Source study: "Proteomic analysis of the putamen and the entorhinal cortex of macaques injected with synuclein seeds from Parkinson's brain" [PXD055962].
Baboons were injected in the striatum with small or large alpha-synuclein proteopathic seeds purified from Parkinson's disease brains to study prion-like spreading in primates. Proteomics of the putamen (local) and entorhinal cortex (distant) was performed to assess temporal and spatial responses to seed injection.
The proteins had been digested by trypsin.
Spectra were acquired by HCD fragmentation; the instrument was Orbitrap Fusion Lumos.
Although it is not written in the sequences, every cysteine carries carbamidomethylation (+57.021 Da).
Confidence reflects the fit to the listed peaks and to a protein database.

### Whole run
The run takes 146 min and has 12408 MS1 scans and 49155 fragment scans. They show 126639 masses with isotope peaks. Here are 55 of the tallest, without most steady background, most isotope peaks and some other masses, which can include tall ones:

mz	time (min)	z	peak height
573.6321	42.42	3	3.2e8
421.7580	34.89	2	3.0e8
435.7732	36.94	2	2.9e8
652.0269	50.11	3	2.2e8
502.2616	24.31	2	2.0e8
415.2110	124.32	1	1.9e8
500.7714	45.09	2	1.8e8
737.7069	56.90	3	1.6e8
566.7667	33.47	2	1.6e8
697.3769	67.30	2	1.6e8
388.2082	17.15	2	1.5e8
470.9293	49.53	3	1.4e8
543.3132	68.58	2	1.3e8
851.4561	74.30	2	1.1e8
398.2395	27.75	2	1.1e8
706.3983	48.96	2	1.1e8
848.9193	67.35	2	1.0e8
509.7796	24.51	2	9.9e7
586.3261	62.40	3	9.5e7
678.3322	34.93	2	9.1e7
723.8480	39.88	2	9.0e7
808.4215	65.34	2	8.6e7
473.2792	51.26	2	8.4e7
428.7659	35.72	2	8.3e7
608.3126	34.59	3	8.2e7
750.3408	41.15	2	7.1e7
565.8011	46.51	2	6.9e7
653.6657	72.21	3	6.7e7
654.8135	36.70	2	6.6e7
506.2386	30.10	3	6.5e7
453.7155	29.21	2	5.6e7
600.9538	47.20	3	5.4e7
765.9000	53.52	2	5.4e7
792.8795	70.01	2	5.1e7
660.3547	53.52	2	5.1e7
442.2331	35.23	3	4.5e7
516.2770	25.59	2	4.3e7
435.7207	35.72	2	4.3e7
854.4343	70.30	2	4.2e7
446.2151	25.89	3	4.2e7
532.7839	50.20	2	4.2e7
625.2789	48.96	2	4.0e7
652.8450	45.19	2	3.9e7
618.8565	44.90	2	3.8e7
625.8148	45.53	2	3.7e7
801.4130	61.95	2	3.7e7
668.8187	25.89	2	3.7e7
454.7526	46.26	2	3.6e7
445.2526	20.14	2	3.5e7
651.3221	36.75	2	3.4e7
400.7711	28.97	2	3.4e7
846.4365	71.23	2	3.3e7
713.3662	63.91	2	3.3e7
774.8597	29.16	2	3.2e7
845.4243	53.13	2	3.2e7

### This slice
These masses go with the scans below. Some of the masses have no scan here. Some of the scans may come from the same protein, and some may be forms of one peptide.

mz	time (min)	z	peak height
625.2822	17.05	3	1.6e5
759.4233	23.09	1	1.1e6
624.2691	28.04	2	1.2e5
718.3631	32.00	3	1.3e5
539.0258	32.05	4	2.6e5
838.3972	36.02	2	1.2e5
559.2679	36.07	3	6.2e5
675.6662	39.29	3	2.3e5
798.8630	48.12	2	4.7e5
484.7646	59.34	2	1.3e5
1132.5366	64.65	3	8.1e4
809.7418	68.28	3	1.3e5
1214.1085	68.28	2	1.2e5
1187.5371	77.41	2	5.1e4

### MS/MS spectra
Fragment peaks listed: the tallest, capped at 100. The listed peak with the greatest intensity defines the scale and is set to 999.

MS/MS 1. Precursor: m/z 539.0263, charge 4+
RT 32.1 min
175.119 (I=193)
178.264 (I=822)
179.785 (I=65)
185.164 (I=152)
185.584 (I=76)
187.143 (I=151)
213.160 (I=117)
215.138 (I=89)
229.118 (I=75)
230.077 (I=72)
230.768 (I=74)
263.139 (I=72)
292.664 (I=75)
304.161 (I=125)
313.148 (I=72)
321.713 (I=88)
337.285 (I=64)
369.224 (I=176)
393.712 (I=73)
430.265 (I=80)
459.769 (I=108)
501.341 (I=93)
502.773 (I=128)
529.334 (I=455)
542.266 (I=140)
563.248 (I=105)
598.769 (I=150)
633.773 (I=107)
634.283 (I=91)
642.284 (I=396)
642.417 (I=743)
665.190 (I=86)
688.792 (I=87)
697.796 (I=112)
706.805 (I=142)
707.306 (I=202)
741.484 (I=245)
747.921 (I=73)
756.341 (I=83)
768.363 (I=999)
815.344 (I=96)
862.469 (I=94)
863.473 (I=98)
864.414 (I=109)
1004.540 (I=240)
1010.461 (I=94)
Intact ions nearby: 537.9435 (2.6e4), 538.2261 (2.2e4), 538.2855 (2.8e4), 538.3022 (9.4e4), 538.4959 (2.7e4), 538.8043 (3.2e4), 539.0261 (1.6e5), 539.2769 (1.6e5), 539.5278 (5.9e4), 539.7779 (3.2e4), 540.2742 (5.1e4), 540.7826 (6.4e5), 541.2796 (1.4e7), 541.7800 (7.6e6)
Peak identities: y1 +R = 175.119; y2 +E = 304.161; y4 +TH = 542.266; y6 +PE = 768.363; y8 +NQ = 1010.461; y9++ +D = 563.248; y10++ +A = 598.769; y11++ +S = 642.284; y12++ +E = 706.805; y13++ +V = 756.341; b4 = 430.265; b5 +V = 529.334; b6 +I = 642.417; b6++ = 321.713; b7 +V = 741.484; y11-NH3++ = 633.773; y12-H2O++ = 697.796; a5 = 501.341; internal LV-CO = 185.164; internal LV = 213.160; internal VE = 229.118; internal DN = 230.077; y12++ iso1 = 707.306
Rank 1: KTSLVIVESADNQPETHER (prob. 99%)

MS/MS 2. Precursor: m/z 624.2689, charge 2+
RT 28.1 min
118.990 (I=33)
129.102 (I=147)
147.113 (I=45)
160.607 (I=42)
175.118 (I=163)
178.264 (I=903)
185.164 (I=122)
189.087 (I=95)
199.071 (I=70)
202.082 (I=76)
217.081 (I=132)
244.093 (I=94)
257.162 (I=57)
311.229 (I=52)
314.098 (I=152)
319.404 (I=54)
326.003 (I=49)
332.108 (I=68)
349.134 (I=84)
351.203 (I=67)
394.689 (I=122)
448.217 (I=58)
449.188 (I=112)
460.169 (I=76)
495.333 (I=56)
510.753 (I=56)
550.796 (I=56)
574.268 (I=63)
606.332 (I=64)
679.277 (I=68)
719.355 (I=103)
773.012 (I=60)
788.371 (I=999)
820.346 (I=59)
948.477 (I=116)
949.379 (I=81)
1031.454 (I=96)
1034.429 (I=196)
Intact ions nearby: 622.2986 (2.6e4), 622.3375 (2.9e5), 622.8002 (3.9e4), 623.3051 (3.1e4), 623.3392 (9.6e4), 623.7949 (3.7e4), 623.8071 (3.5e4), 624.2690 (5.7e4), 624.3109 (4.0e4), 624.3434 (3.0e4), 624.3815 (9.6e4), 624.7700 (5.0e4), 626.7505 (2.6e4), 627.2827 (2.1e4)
Peak identities: y1 +R = 175.118; y4 +CGG = 449.188; y7 +PEI = 788.371; y7++ = 394.689; y9 +DQ = 1031.454; b2 +DT = 217.081; b3 +D = 332.108; b4 +Q = 460.169; b2-H2O = 199.071; b3-H2O = 314.098; a2 = 189.087; internal DQ = 244.093
Rank 1: DTDQPEICGGR (prob. 99%)

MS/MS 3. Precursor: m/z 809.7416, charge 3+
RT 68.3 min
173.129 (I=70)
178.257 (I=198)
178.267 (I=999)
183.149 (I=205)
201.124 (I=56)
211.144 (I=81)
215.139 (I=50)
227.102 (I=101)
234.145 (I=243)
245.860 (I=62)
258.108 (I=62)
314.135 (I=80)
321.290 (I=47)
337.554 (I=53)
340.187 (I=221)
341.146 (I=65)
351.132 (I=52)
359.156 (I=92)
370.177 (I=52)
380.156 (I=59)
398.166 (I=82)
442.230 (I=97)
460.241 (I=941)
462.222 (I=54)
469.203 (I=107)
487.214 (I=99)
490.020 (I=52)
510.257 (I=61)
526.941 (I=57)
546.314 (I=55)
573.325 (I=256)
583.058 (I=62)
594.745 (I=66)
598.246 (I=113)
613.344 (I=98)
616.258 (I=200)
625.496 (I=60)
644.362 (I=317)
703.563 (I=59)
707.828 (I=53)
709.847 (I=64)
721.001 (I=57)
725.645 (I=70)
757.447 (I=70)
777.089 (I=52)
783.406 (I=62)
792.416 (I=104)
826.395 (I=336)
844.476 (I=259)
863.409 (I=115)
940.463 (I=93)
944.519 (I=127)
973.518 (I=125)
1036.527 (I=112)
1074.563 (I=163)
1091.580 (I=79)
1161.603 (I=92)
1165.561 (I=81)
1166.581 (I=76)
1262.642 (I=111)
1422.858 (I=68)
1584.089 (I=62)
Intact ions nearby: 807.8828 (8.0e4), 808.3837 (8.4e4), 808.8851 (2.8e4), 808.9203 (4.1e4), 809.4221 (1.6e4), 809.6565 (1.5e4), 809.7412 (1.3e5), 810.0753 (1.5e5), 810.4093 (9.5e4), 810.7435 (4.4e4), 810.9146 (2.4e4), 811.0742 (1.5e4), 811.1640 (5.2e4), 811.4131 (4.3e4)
Peak identities: y2 +SK = 234.145; y4 +PE = 460.241; y5 +L = 573.325; y6 +A = 644.362; y7 +L = 757.447; y8 +S = 844.476; y9 +E = 973.518; y10 +T = 1074.563; y11 +S = 1161.603; y12 +T = 1262.642; b3 +EGA = 258.108; b4 +T = 359.156; b6 +GA = 487.214; b7 +E = 616.258; b9 +PL = 826.395; b11 +PL = 1036.527; b12 +E = 1165.561; y4-H2O = 442.230; y15-H2O++ = 792.416; b4-H2O = 341.146; b5-H2O = 398.166; b6-H2O = 469.203; b7-H2O = 598.246; internal SL-CO = 173.129; internal PL-CO = 183.149; internal SL = 201.124; internal PL = 211.144; internal EP = 227.102; internal PES = 314.135; internal EPL = 340.187
Rank 1: EGATGAEPLPLETSTESLALPESK (prob. 99%)

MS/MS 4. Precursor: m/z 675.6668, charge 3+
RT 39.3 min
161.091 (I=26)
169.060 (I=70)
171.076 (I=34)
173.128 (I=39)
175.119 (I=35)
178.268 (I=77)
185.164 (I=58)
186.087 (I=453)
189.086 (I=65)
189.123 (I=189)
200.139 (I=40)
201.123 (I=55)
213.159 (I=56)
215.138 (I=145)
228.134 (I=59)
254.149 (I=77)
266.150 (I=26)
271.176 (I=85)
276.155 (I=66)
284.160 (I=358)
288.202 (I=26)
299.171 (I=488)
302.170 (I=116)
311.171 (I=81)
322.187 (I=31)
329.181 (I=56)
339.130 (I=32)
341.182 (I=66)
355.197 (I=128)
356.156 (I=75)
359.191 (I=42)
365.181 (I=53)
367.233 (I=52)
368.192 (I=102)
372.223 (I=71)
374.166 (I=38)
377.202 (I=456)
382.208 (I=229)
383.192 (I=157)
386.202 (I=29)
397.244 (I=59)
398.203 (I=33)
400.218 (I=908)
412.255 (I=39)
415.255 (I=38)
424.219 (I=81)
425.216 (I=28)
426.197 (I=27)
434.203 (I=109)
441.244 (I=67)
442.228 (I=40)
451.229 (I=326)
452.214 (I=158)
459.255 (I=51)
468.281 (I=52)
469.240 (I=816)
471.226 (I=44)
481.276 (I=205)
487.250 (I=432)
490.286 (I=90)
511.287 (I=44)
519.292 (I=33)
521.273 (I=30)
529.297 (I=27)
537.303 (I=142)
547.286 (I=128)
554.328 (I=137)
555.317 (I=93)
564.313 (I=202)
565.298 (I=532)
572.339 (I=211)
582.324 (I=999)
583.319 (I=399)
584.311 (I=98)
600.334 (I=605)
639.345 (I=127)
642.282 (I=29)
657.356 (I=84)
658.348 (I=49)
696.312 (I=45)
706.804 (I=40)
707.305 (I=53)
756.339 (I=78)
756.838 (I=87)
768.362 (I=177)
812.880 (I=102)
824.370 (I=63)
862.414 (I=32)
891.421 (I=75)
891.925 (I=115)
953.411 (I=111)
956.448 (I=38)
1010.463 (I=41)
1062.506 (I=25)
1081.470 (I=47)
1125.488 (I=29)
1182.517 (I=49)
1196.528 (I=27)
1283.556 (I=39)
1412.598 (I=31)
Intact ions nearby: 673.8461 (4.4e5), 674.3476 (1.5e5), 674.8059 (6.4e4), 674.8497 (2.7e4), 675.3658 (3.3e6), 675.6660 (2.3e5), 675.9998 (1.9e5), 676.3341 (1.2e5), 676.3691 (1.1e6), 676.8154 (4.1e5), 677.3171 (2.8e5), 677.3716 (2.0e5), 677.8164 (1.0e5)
Compared with scan 1, this peptide measures about 128.10 Da lighter. The peaks in common include scan 1's y1, y6, y8, y11++, y12++ and y13++. Shifted by that mass: that scan's b4 to 302.170 (b3 here).
Peak identities: y1 +R = 175.119; y6 = 768.362; y8 +NQ = 1010.463; y9 +D = 1125.488; y10 +A = 1196.528; y11 +S = 1283.556; y11++ = 642.282; y12 +E = 1412.598; y12++ = 706.804; y13++ +V = 756.339; y14++ +I = 812.880; y15++ +V = 862.414; b2 +TS = 189.086; b3 +L = 302.170; b2-H2O = 171.076; b3-H2O = 284.160; a2 = 161.091; y12++ iso1 = 707.305; y13++ iso1 = 756.838
Rank 1: TSLVIVESADNQPETHER (prob. 90%)

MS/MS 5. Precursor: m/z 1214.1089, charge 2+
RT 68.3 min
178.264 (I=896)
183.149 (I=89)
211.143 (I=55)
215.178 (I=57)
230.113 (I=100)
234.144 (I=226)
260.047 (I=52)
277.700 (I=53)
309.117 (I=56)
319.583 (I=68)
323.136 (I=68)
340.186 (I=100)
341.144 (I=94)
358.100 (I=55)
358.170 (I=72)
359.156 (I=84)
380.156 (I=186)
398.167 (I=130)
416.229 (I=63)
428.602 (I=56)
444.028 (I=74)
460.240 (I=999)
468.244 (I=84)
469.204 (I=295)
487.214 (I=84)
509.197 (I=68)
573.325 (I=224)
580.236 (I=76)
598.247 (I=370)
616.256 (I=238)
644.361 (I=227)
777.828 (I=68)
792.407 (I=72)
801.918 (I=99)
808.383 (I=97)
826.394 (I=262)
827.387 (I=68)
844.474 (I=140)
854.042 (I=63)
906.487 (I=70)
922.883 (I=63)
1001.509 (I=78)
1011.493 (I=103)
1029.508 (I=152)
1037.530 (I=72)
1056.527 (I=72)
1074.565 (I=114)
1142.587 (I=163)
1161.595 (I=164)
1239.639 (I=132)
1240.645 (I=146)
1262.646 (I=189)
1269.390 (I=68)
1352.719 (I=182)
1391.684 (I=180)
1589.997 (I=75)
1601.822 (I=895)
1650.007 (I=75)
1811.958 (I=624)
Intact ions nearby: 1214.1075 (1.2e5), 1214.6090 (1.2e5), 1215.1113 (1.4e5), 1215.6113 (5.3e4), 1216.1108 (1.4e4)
Same neutral mass as scan 3, in a different charge state and at about the same time. The peaks in common include that scan's y2, y4, y5, y6, y8, y10, y11 and y12.
Peak identities: y2 +SK = 234.144; y4 +PE = 460.240; y5 +L = 573.325; y6 +A = 644.361; y8 +SL = 844.474; y10 +TE = 1074.565; y11 +S = 1161.595; y12 +T = 1262.646; y13 +E = 1391.684; y15 +PL = 1601.822; y17 +PL = 1811.958; y17++ = 906.487; b4 = 359.156; b6 +GA = 487.214; b7 +E = 616.256; b9 +PL = 826.394; y15-H2O++ = 792.407; b4-H2O = 341.144; b5-H2O = 398.167; b6-H2O = 469.204; b7-H2O = 598.247; b9-H2O = 808.383; a3 = 230.113; internal PL-CO = 183.149; internal PL = 211.143; internal EPL = 340.186
Rank 1: EGATGAEPLPLETSTESLALPESK (prob. 99%)

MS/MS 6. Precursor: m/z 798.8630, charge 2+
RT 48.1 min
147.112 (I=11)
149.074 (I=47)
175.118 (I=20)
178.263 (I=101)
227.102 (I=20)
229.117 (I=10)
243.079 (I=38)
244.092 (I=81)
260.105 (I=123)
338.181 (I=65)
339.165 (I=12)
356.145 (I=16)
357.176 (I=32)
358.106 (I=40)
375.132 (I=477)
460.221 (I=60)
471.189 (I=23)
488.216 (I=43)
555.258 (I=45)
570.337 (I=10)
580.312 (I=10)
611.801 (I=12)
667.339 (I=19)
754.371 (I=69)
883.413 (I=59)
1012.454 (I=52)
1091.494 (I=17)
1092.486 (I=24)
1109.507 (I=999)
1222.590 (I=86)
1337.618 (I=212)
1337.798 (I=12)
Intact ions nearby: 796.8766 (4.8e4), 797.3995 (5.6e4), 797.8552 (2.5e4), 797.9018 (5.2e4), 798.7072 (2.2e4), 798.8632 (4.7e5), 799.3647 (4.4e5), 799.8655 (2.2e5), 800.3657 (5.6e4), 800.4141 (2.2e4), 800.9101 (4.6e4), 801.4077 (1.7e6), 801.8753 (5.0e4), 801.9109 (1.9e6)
Peak identities: y1 +R = 175.118; y2 +Y = 338.181; y4 +LE = 580.312; y5 +S = 667.339; y6 +S = 754.371; y7 +E = 883.413; y8 +E = 1012.454; y9 +P = 1109.507; y9++ = 555.258; y10 +L = 1222.590; y10++ = 611.801; y11 +D = 1337.618; b2 +MQ = 260.105; b3 +D = 375.132; b4 +L = 488.216; y9-H2O = 1091.494; y9-NH3 = 1092.486; b2-NH3 = 243.079; b3-NH3 = 358.106; b4-NH3 = 471.189; a4 = 460.221; internal PE = 227.102; internal DL = 229.117; internal QD = 244.092; internal PEE = 356.145; internal QDL = 357.176
Rank 1: MQDLPEESSLEYR (prob. 99%)

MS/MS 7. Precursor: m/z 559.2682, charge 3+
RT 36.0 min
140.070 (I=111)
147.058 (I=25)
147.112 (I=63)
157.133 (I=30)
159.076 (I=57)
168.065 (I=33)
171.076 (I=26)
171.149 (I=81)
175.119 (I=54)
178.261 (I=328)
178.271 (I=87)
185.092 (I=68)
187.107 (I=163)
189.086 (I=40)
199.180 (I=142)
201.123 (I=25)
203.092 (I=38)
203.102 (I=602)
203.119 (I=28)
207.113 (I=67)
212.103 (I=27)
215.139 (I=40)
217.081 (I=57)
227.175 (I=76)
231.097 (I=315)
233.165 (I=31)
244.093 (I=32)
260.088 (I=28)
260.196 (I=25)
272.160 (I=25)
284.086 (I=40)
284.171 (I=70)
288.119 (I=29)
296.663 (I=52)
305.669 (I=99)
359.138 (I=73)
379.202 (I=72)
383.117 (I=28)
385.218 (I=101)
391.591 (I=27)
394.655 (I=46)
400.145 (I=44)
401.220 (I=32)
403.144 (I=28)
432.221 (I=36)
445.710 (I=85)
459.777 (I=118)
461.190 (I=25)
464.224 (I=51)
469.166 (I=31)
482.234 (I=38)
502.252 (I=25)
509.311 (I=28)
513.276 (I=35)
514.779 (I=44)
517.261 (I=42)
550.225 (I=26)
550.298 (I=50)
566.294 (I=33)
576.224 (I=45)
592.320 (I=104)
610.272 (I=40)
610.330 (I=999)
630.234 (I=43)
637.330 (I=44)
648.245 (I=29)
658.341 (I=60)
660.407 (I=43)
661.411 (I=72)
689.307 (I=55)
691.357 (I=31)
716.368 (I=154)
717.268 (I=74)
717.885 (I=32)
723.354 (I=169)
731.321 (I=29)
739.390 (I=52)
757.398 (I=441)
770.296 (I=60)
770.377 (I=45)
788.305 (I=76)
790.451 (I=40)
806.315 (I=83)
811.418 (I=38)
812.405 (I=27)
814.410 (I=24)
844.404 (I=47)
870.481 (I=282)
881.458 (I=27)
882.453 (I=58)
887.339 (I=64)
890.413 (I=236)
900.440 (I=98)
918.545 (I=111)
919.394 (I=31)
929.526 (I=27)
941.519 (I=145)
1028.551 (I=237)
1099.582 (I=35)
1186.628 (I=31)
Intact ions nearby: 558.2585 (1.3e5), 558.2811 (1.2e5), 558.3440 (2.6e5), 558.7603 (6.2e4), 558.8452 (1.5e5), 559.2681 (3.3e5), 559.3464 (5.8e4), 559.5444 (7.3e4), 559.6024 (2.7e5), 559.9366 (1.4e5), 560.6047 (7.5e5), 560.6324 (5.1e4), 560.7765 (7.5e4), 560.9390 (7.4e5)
Peak identities: y1 +K = 147.112; y2 +H = 284.171; y3 +T = 385.218; y4 +Q = 513.276; y5 +P = 610.330; y5++ = 305.669; y6 +F = 757.398; y6++ = 379.202; y7 +L = 870.481; y8 +A = 941.519; y9 +S = 1028.551; y9++ = 514.779; y10 +A = 1099.582; y10++ = 550.298; y11 +S = 1186.628; y12++ +S = 637.330; y14++ +GD = 723.354; b2 +TE = 231.097; b3 +G = 288.119; b4 +D = 403.144; b7 +SSA = 648.245; b9 +SA = 806.315; b10 +L = 919.394; y5-H2O = 592.320; y5-H2O++ = 296.663; y6-H2O = 739.390; b7-H2O = 630.234; b8-H2O = 717.268; b9-H2O = 788.305; a2 = 203.102; internal SA = 159.076; internal GDS = 260.088; internal SAL = 272.160; internal PQTH = 464.224
Rank 1: TEGDSSASALFPQTHK (prob. 99%)

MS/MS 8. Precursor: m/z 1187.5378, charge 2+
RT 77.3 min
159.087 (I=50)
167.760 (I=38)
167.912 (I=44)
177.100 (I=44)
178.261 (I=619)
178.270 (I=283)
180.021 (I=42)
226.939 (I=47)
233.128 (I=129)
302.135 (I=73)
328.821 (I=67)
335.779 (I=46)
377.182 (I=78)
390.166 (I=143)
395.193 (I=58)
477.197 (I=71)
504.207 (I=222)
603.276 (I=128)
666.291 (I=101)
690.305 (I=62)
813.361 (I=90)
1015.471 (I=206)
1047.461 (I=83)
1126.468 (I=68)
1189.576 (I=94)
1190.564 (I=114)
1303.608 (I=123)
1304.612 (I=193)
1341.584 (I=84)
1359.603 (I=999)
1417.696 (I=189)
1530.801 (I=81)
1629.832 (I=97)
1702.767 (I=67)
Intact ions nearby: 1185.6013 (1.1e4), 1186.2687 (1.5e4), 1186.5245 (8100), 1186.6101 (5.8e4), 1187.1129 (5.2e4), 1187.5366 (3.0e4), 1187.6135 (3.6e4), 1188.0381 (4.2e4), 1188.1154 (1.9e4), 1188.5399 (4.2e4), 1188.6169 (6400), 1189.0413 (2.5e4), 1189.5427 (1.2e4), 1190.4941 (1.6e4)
Peak identities: y6 = 666.291; y7 +F = 813.361; y9 +SF = 1047.461; y12 +PSQ = 1359.603; b9 = 1015.471; y12-H2O = 1341.584; b4-H2O = 395.193; internal PYE = 390.166; internal SPYE = 477.197; internal PYEN = 504.207; internal PYENV = 603.276
Rank 1: [Gln->pyro-Glu]-QITSPYENVPSQSFFSSEESK (prob. 60%) / anything else (prob. 40%)

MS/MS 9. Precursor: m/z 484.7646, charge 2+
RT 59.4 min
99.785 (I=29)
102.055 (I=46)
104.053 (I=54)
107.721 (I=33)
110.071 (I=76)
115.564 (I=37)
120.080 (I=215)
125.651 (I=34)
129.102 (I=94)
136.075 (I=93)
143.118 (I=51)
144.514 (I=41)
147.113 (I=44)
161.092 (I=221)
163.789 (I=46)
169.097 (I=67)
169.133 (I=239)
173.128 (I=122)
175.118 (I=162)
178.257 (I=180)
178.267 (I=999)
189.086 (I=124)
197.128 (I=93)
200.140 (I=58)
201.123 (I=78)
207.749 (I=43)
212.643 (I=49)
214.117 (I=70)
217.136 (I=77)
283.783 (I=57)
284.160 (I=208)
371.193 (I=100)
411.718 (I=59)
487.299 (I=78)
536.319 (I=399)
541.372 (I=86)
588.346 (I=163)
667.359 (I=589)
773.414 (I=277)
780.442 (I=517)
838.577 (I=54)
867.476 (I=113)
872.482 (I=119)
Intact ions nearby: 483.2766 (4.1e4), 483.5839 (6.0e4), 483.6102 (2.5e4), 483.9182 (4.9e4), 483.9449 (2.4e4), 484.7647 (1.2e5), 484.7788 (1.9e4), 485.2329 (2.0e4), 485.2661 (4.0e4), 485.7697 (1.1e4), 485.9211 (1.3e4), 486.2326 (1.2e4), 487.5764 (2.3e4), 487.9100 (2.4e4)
Peak identities: y1 +R = 175.118; y4 +TFL = 536.319; y5 +M = 667.359; y6 +L = 780.442; y7 +S = 867.476; b2 +TS = 189.086; b3-H2O = 284.160; a2 = 161.092; internal SL-CO = 173.128; internal SL = 201.123; imm(M) = 104.053; imm(F) = 120.080
Rank 1: TSLMTFLR (prob. 99%)

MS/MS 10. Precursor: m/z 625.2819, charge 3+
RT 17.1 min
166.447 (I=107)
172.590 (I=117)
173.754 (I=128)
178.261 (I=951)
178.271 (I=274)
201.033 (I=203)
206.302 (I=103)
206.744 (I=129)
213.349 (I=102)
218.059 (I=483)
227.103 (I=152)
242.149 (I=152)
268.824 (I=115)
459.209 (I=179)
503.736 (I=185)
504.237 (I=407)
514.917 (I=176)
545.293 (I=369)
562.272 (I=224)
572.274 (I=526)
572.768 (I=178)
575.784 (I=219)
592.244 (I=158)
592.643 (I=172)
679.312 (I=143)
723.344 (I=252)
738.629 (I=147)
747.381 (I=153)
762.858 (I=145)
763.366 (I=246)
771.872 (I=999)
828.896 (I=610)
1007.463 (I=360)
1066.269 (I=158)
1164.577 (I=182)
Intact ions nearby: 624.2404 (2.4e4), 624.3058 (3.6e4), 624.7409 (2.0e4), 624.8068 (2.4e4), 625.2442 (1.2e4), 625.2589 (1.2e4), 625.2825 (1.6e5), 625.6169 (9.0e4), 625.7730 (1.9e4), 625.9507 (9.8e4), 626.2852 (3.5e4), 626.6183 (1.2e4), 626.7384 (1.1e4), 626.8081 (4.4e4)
Peak identities: y5 = 545.293; y7 +TT = 747.381; y11 = 1164.577; y14++ +SGH = 723.344; y15++ +P = 771.872; y15+++ = 514.917; y16++ +N = 828.896; b2 +GC = 218.059; y15-H2O++ = 762.858; y15-NH3++ = 763.366
Rank 1: GCNPSGHTQSTTTPETAK (prob. 90%)

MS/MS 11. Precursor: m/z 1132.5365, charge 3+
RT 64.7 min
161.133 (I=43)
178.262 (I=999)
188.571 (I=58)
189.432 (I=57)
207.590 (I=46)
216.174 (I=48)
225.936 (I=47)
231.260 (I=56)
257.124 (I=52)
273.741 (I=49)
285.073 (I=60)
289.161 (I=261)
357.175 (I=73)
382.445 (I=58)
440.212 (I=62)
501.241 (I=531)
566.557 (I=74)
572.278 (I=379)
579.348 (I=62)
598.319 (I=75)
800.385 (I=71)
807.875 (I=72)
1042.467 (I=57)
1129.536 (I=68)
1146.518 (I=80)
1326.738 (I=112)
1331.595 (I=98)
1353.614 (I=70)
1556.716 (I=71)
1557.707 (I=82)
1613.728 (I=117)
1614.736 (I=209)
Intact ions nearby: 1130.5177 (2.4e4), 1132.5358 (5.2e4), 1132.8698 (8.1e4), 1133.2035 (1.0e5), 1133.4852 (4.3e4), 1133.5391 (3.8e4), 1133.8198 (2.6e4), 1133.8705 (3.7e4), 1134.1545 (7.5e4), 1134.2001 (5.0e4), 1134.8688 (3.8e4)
Peak identities: y2 +NR = 289.161; y4 +PD = 501.241; y5 +A = 572.278; y10 = 1146.518; y12 +GQ = 1331.595; y14 +PQ = 1556.716; y15 +G = 1613.728; b3 +VEQ = 357.175; b5 +QL = 598.319; b7 +SD = 800.385; b10 +LDT = 1129.536; internal QQ = 257.124; y14 iso1 = 1557.707; y15 iso1 = 1614.736
Rank 1: VEQQLSDLDTPVQETVGPQGQDMTNIAPDNR (prob. 90%)

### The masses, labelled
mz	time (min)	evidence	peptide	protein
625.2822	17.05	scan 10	GCNPSGHTQSTTTPETAK	BCAS1
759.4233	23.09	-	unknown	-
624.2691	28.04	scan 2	DTDQPEICGGR	ANK2
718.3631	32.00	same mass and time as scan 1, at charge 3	KTSLVIVESADNQPETHER	ANK2
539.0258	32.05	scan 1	KTSLVIVESADNQPETHER	ANK2
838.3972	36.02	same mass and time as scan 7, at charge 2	TEGDSSASALFPQTHK	ANK2
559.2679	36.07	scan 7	TEGDSSASALFPQTHK	ANK2
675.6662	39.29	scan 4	TSLVIVESADNQPETHER	ANK2
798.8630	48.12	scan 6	MQDLPEESSLEYR	ANK2
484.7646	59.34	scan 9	TSLMTFLR	BCAS1
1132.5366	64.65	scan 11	VEQQLSDLDTPVQETVGPQGQDMTNIAPDNR	ANK2
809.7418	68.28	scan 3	EGATGAEPLPLETSTESLALPESK	ANK2
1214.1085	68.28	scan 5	EGATGAEPLPLETSTESLALPESK	ANK2
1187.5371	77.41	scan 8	[Gln->pyro-Glu]-QITSPYENVPSQSFFSSEESK (uncertain)	ANK2, if the peptide is right

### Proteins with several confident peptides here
- Scans 1, 2, 3, 4, 5, 6, 7 and 11: 7 peptides of Ankyrin 2 (ANK2, A0A2I3MZ30, Papio anubis). These scans cover residues 2773-2783, 3157-3180, 3365-3395, 3739-3754, 3765-3777 and 3851-3869 of its 4144 residues. Scan 8 may belong here too.
- Scans 9 and 10: 2 peptides of Brain enriched myelin associated protein 1 (BCAS1, A0A2I3MSS8, Papio anubis). These scans cover residues 387-404 and 486-493 of its 650 residues.